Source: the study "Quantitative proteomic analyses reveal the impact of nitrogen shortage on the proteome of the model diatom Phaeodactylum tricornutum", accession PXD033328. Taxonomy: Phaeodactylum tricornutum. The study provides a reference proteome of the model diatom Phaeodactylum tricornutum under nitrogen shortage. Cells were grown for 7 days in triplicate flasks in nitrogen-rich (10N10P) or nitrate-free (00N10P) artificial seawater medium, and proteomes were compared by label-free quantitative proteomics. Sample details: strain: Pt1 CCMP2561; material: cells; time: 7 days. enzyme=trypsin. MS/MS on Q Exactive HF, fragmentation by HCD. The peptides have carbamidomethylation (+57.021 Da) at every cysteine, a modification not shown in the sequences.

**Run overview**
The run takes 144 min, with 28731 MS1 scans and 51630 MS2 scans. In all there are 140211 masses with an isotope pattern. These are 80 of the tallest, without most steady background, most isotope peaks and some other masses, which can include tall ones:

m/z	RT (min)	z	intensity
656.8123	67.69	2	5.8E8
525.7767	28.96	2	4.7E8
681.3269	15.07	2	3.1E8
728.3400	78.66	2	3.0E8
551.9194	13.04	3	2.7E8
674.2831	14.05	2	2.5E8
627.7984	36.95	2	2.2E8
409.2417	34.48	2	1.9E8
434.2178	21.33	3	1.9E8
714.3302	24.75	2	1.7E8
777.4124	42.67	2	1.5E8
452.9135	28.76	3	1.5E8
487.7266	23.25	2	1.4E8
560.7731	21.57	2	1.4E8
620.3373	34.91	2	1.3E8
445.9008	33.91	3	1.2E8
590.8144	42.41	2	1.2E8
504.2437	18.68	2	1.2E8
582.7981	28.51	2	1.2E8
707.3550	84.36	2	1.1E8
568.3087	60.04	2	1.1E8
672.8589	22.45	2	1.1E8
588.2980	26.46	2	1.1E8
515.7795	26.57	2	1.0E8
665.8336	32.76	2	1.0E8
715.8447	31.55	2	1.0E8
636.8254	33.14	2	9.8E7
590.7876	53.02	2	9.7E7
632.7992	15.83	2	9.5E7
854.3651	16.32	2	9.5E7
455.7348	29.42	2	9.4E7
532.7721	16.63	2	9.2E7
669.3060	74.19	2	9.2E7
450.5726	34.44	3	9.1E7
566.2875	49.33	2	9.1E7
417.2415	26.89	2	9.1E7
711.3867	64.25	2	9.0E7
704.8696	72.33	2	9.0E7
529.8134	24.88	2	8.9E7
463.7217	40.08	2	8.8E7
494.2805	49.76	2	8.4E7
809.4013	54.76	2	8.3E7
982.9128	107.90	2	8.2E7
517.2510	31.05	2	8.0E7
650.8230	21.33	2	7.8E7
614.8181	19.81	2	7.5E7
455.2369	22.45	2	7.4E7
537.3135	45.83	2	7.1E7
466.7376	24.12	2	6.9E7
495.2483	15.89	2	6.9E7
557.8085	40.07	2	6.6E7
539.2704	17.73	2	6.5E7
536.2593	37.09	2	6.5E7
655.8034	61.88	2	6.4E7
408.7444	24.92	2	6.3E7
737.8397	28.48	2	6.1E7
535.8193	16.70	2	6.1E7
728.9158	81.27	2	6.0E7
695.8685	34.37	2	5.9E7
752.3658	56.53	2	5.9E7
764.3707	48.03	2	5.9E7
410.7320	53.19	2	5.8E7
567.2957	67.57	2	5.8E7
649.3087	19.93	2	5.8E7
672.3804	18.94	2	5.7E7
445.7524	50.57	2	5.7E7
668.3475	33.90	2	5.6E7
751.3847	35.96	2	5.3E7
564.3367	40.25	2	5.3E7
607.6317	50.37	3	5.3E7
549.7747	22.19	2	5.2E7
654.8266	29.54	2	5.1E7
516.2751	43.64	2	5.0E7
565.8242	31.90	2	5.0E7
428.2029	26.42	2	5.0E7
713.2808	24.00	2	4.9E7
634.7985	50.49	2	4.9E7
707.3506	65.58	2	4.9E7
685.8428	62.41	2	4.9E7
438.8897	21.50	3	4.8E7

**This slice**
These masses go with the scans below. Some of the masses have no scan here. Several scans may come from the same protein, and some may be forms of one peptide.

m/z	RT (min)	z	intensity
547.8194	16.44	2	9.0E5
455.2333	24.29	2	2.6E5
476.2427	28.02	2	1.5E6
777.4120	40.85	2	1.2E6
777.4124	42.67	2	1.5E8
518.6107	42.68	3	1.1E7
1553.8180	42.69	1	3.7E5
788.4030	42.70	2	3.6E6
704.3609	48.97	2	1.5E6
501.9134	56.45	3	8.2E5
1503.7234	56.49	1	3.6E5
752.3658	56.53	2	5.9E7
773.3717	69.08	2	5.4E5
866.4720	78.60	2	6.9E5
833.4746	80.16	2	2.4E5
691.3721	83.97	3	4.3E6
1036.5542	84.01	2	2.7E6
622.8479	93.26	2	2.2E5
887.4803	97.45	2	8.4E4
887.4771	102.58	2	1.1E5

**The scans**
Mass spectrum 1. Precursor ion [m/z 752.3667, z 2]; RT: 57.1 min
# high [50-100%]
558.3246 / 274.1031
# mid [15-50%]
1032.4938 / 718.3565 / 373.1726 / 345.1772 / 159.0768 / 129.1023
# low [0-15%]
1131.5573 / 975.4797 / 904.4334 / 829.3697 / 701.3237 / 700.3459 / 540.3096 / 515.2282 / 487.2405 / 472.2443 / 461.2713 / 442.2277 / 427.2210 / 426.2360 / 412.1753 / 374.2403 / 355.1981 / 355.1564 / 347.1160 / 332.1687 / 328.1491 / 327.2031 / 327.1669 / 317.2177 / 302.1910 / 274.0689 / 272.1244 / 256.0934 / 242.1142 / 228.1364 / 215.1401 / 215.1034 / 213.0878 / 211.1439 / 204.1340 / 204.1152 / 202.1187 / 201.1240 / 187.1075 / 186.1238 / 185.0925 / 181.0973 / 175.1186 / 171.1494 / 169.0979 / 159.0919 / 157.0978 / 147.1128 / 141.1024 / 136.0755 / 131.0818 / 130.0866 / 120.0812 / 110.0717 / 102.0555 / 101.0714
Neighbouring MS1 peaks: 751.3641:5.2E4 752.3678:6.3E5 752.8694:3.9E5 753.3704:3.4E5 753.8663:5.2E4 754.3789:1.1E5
Identified fragments:
129.1023,y1-H2O
130.0866,y1-NH3
131.0818,a2
147.1128,y1
157.0978,int VG
159.0768,b2
159.0919,imm. W
185.0925,int PS
186.1238,y2-H2O
187.1075,y2-NH3
204.1340,y2
215.1034,int DV
228.1364,int VGA
242.1142,int PSG
256.0934,b3-H2O
272.1244,int GDV
274.1031,b3
317.2177,y3
327.2031,int VVGA
345.1772,a4
347.1160,int WC
355.1981,int PSGI
373.1726,b4
374.2403,y4
461.2713,y5
472.2443,b5
540.3096,y6-H2O
558.3246,y6
700.3459,y7-H2O
701.3237,y7-NH3
718.3565,y7
904.4334,y8
975.4797,y9
1032.4938,y10
1131.5573,y11
Putative peptide: TGDVVGAWCPSGIGK
Assignment confidence: secure, 99%
From: Rieske domain-containing protein (PTTT1_LOCUS2448, A0A8J9X0V7)

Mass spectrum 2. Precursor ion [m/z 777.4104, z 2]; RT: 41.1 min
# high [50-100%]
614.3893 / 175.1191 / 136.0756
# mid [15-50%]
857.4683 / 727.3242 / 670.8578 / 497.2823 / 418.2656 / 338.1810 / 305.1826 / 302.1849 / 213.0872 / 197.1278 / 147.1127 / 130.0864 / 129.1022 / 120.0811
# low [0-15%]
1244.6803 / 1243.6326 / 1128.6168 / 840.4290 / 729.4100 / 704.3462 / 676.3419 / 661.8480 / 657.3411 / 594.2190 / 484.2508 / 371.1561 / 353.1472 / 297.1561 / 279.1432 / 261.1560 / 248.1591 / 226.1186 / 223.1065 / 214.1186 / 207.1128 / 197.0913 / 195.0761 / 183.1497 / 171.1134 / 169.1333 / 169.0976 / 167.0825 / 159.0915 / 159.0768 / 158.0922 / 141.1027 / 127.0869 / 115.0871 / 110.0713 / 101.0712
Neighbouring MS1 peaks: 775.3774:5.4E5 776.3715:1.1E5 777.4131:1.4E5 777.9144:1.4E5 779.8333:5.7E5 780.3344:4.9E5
Identified fragments:
101.0712,imm. Q
129.1022,y1-H2O
130.0864,y1-NH3
147.1127,y1
197.0913,b2-NH3
214.1186,b2
248.1591,y2
305.1826,y3
371.1561,int PDGT
418.2656,y4
614.3893,y6
661.8480,y13-H2O²⁺
670.8578,y13²⁺
729.4100,y7
857.4683,y8
1128.6168,y11
1243.6326,y12
Putative peptide: VNPDGTIQDPVLGTK
Assignment confidence: secure, 99%
From: Rieske domain-containing protein (PTTT1_LOCUS2448, A0A8J9X0V7)

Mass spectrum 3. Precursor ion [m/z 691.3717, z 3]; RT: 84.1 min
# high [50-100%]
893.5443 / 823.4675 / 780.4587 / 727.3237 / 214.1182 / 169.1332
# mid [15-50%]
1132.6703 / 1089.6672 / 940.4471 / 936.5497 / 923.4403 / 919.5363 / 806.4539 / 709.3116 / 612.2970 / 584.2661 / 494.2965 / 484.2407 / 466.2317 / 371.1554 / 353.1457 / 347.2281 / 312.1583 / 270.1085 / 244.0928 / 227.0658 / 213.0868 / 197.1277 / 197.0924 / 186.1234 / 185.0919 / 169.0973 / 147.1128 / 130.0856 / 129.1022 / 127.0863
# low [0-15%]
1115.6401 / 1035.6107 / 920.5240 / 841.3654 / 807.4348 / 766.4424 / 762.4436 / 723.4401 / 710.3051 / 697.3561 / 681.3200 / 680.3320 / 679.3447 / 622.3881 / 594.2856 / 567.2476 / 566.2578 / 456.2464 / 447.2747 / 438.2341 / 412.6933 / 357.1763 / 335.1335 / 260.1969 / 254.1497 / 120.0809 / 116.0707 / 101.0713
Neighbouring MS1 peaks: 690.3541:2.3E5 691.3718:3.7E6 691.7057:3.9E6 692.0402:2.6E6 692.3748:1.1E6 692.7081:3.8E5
Identified fragments: none
Putative peptide: not identified

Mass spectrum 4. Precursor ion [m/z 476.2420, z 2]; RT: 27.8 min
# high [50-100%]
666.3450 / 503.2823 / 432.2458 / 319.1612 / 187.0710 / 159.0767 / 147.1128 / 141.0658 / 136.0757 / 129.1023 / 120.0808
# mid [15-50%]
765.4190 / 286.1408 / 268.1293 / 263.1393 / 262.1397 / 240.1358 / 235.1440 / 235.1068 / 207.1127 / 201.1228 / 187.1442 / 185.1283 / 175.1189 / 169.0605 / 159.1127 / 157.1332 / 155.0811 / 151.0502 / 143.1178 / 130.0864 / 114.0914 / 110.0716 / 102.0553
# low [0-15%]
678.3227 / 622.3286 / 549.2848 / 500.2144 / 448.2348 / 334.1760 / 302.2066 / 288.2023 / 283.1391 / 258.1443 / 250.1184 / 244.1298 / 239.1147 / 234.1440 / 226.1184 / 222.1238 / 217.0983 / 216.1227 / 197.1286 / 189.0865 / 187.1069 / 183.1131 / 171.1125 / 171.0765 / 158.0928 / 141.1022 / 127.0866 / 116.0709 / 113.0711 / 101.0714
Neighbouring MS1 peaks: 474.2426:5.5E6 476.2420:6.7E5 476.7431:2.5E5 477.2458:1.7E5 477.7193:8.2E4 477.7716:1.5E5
Identified fragments:
129.1023,y1-H2O
130.0864,y1-NH3
136.0757,imm. Y
143.1178,int LG-CO
147.1128,y1
157.1332,int AL-CO
159.0767,a2
159.1127,int SV-CO
169.0605,b2-H2O
171.1125,int LG
185.1283,int AL
187.0710,b2
187.1069,int SV
207.1127,int YA-CO
235.1068,int YA
235.1440,int VY-CO
244.1298,y2-H2O
258.1443,a3
262.1397,y2
263.1393,int VY
268.1293,b3-H2O
286.1408,b3
319.1612,y3
334.1760,int VYA
432.2458,y4
503.2823,y5
666.3450,y6
765.4190,y7
Putative peptide: (ac)-GSVYALGDK
Assignment confidence: probable, 85%
From: Rieske domain-containing protein (PTTT1_LOCUS2448, A0A8J9X0V7)

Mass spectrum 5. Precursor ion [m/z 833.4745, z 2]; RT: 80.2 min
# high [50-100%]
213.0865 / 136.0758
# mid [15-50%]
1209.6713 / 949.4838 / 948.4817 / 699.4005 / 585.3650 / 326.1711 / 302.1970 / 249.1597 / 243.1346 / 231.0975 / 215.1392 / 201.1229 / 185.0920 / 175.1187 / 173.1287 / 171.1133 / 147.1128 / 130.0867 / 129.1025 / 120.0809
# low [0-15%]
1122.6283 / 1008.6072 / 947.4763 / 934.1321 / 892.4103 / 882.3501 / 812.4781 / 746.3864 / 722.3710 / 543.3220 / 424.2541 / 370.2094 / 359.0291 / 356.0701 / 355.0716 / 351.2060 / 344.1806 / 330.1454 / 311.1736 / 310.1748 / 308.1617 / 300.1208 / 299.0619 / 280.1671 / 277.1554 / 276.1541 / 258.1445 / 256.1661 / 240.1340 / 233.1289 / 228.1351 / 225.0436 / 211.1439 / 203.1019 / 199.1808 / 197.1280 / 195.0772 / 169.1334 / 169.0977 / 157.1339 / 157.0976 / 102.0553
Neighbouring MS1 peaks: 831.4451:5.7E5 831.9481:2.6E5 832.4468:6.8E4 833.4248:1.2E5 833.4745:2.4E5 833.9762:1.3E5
Identified fragments:
102.0553,a1
129.1025,y1-H2O
130.0867,y1-NH3
147.1128,y1
203.1019,a2
213.0865,b2-H2O
231.0975,b2
258.1445,y2-H2O
276.1541,y2
326.1711,b3-H2O
344.1806,b3
424.2541,int PVIN
585.3650,y5
699.4005,y6
812.4781,y7
1008.6072,y9
1209.6713,y12
Putative peptide: ETLISGGPVINPLVEK
Assignment confidence: secure, 99%
From: 1-deoxy-D-xylulose 5-phosphate reductoisomerase, apicoplastic (DXR, B7FQZ5)

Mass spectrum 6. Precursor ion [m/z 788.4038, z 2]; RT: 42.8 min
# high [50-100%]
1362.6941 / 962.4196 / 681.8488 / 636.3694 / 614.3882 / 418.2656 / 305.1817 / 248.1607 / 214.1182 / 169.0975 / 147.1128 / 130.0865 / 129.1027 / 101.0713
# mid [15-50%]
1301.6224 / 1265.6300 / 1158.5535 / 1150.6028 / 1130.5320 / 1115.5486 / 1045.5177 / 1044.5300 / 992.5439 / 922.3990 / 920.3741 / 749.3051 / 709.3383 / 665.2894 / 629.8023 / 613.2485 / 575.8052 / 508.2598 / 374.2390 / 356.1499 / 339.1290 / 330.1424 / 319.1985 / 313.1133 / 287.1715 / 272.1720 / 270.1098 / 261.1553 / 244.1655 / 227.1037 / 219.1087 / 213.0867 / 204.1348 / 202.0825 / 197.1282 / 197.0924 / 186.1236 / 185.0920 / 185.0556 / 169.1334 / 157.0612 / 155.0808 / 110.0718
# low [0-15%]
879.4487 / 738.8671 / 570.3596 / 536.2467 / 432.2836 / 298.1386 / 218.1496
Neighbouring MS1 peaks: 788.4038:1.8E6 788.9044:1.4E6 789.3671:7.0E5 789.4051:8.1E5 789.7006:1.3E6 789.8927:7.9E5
Compared with scan 2, this peptide measures about 21.99 Da heavier. The peaks in common include scan 2's b2, y1, y2, y3, y4 and y6. Shifted by that mass, divided by the ion's charge: scan 2's y8 to 879.4487, y11 to 1150.6028, y12 to 1265.6300, y13²⁺ to 681.8488.
Identified fragments:
101.0713,imm. Q
129.1027,y1-H2O
130.0865,y1-NH3
147.1128,y1
169.1334,int PV-CO
185.0920,int PD-CO
186.1236,a2
197.0924,b2-NH3
197.1282,int PV
213.0867,int PD
214.1182,b2
248.1607,y2
270.1098,int PDG
287.1715,y3-H2O
305.1817,y3
418.2656,y4
575.8052,y11²⁺
614.3882,y6
681.8488,y13²⁺
738.8671,y14²⁺
879.4487,y8
962.4196,b9
992.5439,y9
1150.6028,y11
1158.5535,b11
1265.6300,y12
1362.6941,y13
Putative peptide: VNPDGTIQDPVLGTK with a sodium ion in place of a proton (+21.982 Da) (unlocalised)
Assignment confidence: probable, 90%
From: Rieske domain-containing protein (PTTT1_LOCUS2448, A0A8J9X0V7)

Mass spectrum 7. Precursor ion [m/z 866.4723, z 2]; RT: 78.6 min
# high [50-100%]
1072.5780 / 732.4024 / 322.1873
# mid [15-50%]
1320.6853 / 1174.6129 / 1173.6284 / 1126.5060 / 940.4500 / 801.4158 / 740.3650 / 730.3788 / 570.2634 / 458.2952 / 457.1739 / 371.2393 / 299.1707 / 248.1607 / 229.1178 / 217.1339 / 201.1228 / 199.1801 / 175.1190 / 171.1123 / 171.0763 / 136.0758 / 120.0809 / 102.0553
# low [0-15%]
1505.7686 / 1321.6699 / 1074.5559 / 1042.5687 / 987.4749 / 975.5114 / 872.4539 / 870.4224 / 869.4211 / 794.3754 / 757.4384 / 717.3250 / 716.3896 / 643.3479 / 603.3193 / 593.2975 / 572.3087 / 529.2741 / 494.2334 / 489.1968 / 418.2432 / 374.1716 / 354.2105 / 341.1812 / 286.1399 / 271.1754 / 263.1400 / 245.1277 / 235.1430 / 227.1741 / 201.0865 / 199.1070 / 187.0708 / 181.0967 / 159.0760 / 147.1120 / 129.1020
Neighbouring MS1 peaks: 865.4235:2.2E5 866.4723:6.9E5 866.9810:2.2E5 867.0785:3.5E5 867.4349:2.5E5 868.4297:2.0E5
Identified fragments:
120.0809,imm. F
136.0758,imm. Y
175.1190,y1
199.1801,a2
227.1741,b2
286.1399,int TPS
299.1707,int LGGA
341.1812,int PSGV
354.2105,y3-NH3
371.2393,y3
732.4024,y6
757.4384,b8
801.4158,y16-NH3²⁺
975.5114,y9
1072.5780,y10
1173.6284,y11
1320.6853,y12
1505.7686,y15
Putative peptide: LLGGAFTPSGVPTYPVR
Assignment confidence: secure, 99%
From: Rieske domain-containing protein (PTTT1_LOCUS2448, A0A8J9X0V7)

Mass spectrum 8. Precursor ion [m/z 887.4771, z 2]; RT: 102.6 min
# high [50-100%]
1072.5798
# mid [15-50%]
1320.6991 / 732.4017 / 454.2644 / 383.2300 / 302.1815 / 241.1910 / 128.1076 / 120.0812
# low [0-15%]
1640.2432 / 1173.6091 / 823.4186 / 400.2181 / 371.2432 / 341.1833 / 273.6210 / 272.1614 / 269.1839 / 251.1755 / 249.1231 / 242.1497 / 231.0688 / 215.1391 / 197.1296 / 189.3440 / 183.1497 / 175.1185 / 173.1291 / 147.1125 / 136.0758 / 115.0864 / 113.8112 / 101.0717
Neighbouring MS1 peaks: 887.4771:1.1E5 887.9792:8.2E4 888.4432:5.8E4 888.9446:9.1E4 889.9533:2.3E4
Against scan 7, the neutral mass is about 42.01 Da heavier. Recurring here: that scan's y1, y3, y6, y10, y11 and y12. Shifted by that mass: that scan's b2 to 269.1839.
Identified fragments:
120.0812,imm. F
128.1076,a1
136.0758,imm. Y
175.1185,y1
197.1296,int VP
241.1910,a2
249.1231,int FT
251.1755,b2-H2O
269.1839,b2
341.1833,int PSGV
371.2432,y3
383.2300,b4
454.2644,b5
732.4017,y6
1072.5798,y10
1173.6091,y11
1320.6991,y12
Putative peptide: (ac)-LLGGAFTPSGVPTYPVR
Assignment confidence: probable, 90%
From: Rieske domain-containing protein (PTTT1_LOCUS2448, A0A8J9X0V7)

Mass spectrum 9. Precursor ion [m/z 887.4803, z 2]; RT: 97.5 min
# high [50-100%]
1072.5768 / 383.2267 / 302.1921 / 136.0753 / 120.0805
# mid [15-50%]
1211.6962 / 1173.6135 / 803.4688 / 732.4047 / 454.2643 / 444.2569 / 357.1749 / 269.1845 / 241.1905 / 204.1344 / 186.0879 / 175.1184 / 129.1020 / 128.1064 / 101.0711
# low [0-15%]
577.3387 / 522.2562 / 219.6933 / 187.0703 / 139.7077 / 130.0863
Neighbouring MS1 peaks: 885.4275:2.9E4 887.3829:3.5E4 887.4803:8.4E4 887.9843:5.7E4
Identified fragments:
120.0805,imm. F
128.1064,a1
136.0753,imm. Y
175.1184,y1
186.0879,int GGA
241.1905,a2
269.1845,b2
383.2267,b4
454.2643,b5
732.4047,y6
1072.5768,y10
1173.6135,y11
Putative peptide: (ac)-LLGGAFTPSGVPTYPVR
Assignment confidence: uncertain, 40%
From: Rieske domain-containing protein (PTTT1_LOCUS2448, A0A8J9X0V7), if the peptide is right

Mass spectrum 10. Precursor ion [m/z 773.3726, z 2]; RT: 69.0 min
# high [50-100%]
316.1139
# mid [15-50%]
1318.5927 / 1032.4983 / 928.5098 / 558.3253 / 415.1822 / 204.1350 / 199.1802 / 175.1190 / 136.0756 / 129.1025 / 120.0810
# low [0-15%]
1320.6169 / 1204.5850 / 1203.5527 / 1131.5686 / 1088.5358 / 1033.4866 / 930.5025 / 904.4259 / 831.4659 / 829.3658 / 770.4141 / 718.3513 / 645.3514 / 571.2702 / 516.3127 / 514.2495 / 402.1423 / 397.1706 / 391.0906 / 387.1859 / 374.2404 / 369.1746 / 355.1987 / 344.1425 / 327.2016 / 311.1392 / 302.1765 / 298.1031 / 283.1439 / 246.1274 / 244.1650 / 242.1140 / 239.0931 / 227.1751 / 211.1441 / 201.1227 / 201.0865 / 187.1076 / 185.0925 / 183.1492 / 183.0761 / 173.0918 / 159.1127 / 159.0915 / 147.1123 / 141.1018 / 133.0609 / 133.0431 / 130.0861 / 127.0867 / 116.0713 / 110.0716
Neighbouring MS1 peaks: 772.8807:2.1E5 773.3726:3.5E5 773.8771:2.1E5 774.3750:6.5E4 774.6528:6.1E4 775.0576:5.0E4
Relative to scan 1, the neutral mass is about 42.01 Da heavier. The peaks in common include scan 1's y1, y2, y4, y6, y7, y8, y10 and y11. Shifted by that mass: scan 1's b2 to 201.0865, b3 to 316.1139, b4 to 415.1822, b5 to 514.2495.
Identified fragments:
116.0713,a1
129.1025,y1-H2O
130.0861,y1-NH3
133.0431,imm. C(cam)
147.1123,y1
159.0915,imm. W
173.0918,a2
183.0761,b2-H2O
185.0925,int PS
187.1076,y2-NH3
201.0865,b2
204.1350,y2
242.1140,int PSG
298.1031,b3-H2O
316.1139,b3
327.2016,int VVGA
355.1987,int PSGI
374.2404,y4
387.1859,a4
397.1706,b4-H2O
402.1423,int CPSG
415.1822,b4
514.2495,b5
558.3253,y6
571.2702,b6
718.3513,y7
904.4259,y8
1032.4983,y10
1131.5686,y11
Putative peptide: (ac)-TGDVVGAWCPSGIGK
Assignment confidence: probable, 90%
From: Rieske domain-containing protein (PTTT1_LOCUS2448, A0A8J9X0V7)

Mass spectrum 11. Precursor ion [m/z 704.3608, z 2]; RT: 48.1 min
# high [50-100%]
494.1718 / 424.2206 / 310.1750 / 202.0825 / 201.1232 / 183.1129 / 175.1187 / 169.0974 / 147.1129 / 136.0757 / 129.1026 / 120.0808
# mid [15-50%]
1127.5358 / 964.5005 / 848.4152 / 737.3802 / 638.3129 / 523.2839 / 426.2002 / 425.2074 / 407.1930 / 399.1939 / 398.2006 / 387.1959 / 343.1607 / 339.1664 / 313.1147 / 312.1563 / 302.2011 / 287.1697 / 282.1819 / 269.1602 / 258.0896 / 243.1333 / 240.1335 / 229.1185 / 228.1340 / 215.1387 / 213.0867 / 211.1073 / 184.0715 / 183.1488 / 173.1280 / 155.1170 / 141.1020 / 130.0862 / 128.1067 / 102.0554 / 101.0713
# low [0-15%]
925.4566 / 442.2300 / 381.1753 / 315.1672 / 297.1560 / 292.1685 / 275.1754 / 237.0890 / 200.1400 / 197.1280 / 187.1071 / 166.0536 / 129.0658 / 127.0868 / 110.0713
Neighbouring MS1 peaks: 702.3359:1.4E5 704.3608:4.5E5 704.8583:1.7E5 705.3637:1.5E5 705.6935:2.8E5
Identified fragments:
101.0713,imm. Q
102.0554,imm. E
129.1026,y1-H2O
130.0862,y1-NH3
136.0757,imm. Y
147.1129,y1
184.0715,b3-H2O
202.0825,b3
287.1697,a4
297.1560,b4-H2O
310.1750,y2
315.1672,b4
343.1607,int QVD
407.1930,y3-NH3
424.2206,y3
426.2002,b5-H2O
442.2300,int VQVD
523.2839,y4
638.3129,y5
737.3802,y6
848.4152,y7-NH3
964.5005,y8
Putative peptide: GGSLEVQVDVNYK
Assignment confidence: secure, 99%
From: Rieske domain-containing protein (PTTT1_LOCUS2448, A0A8J9X0V7)

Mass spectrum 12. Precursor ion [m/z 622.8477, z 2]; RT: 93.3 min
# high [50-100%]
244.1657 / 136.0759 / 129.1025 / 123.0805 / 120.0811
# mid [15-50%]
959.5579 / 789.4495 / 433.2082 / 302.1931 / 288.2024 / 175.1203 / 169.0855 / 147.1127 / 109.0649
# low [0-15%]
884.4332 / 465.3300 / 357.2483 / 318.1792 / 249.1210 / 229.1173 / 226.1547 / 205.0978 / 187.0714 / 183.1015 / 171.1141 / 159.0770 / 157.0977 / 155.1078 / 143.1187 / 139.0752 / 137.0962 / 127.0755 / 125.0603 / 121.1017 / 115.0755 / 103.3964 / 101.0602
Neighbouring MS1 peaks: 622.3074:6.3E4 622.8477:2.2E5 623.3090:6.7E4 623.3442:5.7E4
Identified fragments:
120.0811,imm. F
129.1025,y1-H2O
147.1127,y1
159.0770,a2
187.0714,b2
226.1547,y2-H2O
244.1657,y2
318.1792,int LGF
357.2483,y3
433.2082,int GFLD
789.4495,y7
959.5579,y9
Putative peptide: ADVGLGFLDIPK
Assignment confidence: secure, 99%
From: 1-deoxy-D-xylulose 5-phosphate reductoisomerase, apicoplastic (DXR, B7FQZ5)

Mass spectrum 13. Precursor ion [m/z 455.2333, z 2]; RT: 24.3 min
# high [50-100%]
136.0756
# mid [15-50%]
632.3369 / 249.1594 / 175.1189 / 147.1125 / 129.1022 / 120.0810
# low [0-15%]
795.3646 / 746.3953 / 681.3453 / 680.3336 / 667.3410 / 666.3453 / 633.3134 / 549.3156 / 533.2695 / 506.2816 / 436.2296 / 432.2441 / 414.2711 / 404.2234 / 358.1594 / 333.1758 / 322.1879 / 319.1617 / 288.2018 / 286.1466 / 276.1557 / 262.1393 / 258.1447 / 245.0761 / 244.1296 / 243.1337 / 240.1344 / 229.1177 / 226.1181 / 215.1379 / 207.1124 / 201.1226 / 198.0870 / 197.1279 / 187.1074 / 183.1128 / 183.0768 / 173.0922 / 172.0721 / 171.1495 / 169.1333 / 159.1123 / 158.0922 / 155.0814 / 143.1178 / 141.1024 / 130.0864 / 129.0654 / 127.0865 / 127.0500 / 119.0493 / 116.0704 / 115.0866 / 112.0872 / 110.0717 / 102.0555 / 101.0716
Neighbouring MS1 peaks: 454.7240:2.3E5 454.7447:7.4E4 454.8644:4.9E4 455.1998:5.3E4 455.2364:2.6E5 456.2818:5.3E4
Compared with scan 4, this peptide measures about 42.02 Da lighter. Recurring here: scan 4's y1, y2, y3, y4 and y6. Shifted by that mass: that scan's b3 to 244.1296.
Identified fragments:
127.0500,b2-H2O
129.1022,y1-H2O
130.0864,y1-NH3
136.0756,imm. Y
147.1125,y1
226.1181,b3-H2O
244.1296,b3
262.1393,y2
319.1617,y3
432.2441,y4
666.3453,y6
Putative peptide: GSVYALGDK
Assignment confidence: probable, 90%
From: Rieske domain-containing protein (PTTT1_LOCUS2448, A0A8J9X0V7)

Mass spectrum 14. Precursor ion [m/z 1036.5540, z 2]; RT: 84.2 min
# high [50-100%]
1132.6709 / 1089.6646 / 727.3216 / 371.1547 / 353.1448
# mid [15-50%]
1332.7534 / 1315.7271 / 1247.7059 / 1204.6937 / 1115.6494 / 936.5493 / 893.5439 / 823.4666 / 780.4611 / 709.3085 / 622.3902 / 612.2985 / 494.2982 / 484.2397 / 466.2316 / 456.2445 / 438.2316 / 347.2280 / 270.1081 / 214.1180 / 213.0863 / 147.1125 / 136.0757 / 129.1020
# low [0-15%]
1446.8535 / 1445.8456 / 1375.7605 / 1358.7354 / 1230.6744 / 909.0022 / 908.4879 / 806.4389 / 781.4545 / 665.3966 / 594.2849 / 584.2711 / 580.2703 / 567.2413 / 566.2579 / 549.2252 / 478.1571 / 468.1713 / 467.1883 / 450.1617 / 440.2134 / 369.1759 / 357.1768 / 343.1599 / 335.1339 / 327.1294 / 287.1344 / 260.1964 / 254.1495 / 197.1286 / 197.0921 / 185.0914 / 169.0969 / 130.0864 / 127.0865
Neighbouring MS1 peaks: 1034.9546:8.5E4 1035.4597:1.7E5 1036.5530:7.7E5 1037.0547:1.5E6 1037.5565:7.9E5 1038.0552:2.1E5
Against scan 2, this peptide measures about 518.29 Da heavier. The peaks in common include that scan's b2 and y1. Shifted by that mass: that scan's y3 to 823.4666 (y7 here), y4 to 936.5493 (y8 here), y6 to 1132.6709 (y10 here), y7 to 1247.7059 (y11 here), y8 to 1375.7605 (y12 here).
Identified fragments:
129.1020,y1-H2O
130.0864,y1-NH3
147.1125,y1
197.0921,b2-NH3
214.1180,b2
260.1964,y2
270.1081,int PDG
327.1294,int NPD
347.2280,y3
357.1768,int IQD
371.1547,int PDGT
440.2134,int QDPV
484.2397,int PDGTI
494.2982,y4
566.2579,b6-H2O
567.2413,b6-NH3
584.2711,b6
612.2985,int PDGTIQ
665.3966,y5
806.4389,y7-NH3
823.4666,y7
936.5493,y8
1115.6494,y10-NH3
1132.6709,y10
1230.6744,y11-NH3
1247.7059,y11
1358.7354,y12-NH3
1375.7605,y12
Putative peptide: VNPDGTIQDPVLGTK(carb)FSLK
Assignment confidence: probable, 90%
From: Rieske domain-containing protein (PTTT1_LOCUS2448, A0A8J9X0V7)

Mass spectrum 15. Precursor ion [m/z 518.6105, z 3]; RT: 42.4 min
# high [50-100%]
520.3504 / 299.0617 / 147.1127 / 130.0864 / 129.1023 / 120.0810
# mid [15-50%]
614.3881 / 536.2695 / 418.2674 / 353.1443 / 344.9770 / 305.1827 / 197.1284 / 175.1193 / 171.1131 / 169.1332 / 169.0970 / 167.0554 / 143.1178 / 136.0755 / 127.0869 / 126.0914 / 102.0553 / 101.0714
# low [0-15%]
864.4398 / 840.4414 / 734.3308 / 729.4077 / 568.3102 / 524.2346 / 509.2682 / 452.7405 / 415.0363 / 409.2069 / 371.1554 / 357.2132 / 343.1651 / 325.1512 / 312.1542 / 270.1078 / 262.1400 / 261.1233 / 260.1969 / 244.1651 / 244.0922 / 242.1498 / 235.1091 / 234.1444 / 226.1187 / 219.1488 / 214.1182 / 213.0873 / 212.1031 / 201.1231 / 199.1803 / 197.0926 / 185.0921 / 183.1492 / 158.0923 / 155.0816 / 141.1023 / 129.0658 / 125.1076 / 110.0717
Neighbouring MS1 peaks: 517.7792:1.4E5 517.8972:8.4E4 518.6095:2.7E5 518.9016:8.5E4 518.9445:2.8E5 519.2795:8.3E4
The same neutral mass as scan 2, in a different charge state. Recurring here: scan 2's b2, y1, y3, y4, y6 and y7.
Identified fragments:
101.0714,imm. Q
129.1023,y1-H2O
130.0864,y1-NH3
147.1127,y1
197.0926,b2-NH3
201.1231,y4-NH3²⁺
214.1182,b2
270.1078,int PDG
305.1827,y3
312.1542,int DPV
371.1554,int PDGT
418.2674,y4
614.3881,y6
729.4077,y7
840.4414,y8-NH3
Putative peptide: VNPDGTIQDPVLGTK
Assignment confidence: probable, 90%
From: Rieske domain-containing protein (PTTT1_LOCUS2448, A0A8J9X0V7)

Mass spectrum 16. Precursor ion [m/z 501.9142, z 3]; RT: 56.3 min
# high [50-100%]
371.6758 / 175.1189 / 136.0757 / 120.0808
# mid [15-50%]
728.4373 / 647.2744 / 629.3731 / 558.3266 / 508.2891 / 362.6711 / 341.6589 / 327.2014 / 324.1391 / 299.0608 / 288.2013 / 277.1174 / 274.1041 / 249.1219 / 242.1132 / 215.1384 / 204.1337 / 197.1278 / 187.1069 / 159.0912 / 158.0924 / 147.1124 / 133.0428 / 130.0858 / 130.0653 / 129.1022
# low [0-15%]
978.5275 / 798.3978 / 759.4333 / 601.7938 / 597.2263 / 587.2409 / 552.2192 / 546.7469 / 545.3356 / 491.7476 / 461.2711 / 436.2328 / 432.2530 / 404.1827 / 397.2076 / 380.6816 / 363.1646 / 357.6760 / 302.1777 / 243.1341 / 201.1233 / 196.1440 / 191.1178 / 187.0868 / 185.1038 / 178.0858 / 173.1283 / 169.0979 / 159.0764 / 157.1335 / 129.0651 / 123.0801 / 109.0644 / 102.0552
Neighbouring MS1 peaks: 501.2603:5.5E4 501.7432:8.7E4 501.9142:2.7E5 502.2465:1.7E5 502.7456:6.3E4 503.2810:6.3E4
Same neutral mass as scan 1, in a different charge state. Shared peaks include scan 1's b2, b3, y1, y2, y5 and y6.
Identified fragments:
129.1022,y1-H2O
130.0858,y1-NH3
133.0428,imm. C(cam)
147.1124,y1
159.0764,b2
159.0912,imm. W
187.1069,y2-NH3
204.1337,y2
274.1041,b3
461.2711,y5
558.3266,y6
Putative peptide: TGDVVGAWCPSGIGK
Assignment confidence: probable, 90%
From: Rieske domain-containing protein (PTTT1_LOCUS2448, A0A8J9X0V7)

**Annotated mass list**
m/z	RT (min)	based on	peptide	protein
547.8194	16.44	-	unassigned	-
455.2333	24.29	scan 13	GSVYALGDK	Rieske domain-containing protein (A0A8J9X0V7)
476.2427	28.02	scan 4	(ac)-GSVYALGDK	Rieske domain-containing protein (A0A8J9X0V7)
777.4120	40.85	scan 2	VNPDGTIQDPVLGTK	Rieske domain-containing protein (A0A8J9X0V7)
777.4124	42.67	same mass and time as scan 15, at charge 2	VNPDGTIQDPVLGTK	Rieske domain-containing protein (A0A8J9X0V7)
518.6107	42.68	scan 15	VNPDGTIQDPVLGTK	Rieske domain-containing protein (A0A8J9X0V7)
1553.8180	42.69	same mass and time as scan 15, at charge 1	VNPDGTIQDPVLGTK	Rieske domain-containing protein (A0A8J9X0V7)
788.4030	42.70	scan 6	VNPDGTIQDPVLGTK plus a sodium ion in place of a proton (+21.982 Da), site not determined	Rieske domain-containing protein (A0A8J9X0V7)
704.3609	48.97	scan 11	GGSLEVQVDVNYK	Rieske domain-containing protein (A0A8J9X0V7)
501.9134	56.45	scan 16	TGDVVGAWCPSGIGK	Rieske domain-containing protein (A0A8J9X0V7)
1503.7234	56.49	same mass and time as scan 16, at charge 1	TGDVVGAWCPSGIGK	Rieske domain-containing protein (A0A8J9X0V7)
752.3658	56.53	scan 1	TGDVVGAWCPSGIGK	Rieske domain-containing protein (A0A8J9X0V7)
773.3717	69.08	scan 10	(ac)-TGDVVGAWCPSGIGK	Rieske domain-containing protein (A0A8J9X0V7)
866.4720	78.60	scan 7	LLGGAFTPSGVPTYPVR	Rieske domain-containing protein (A0A8J9X0V7)
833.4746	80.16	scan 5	ETLISGGPVINPLVEK	DXR
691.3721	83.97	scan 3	unassigned	-
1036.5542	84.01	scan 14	VNPDGTIQDPVLGTK(carb)FSLK	Rieske domain-containing protein (A0A8J9X0V7)
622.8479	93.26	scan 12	ADVGLGFLDIPK	DXR
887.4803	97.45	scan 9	(ac)-LLGGAFTPSGVPTYPVR (only a guess)	Rieske domain-containing protein (A0A8J9X0V7), if the peptide is right
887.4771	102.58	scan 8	(ac)-LLGGAFTPSGVPTYPVR	Rieske domain-containing protein (A0A8J9X0V7)

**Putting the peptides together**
- Scans 1, 2, 4, 6, 7, 8, 10, 11, 13, 14, 15 and 16: 6 peptides of Rieske domain-containing protein (PTTT1_LOCUS2448, A0A8J9X0V7). These scans cover residues 34-42, 55-105 and 108-120 of its 143 residues. Scan 9 may belong here too.
- Scans 5 and 12: 2 peptides of 1-deoxy-D-xylulose 5-phosphate reductoisomerase, apicoplastic (DXR, B7FQZ5). These scans cover residues 204-219 and 423-434 of its 483 residues.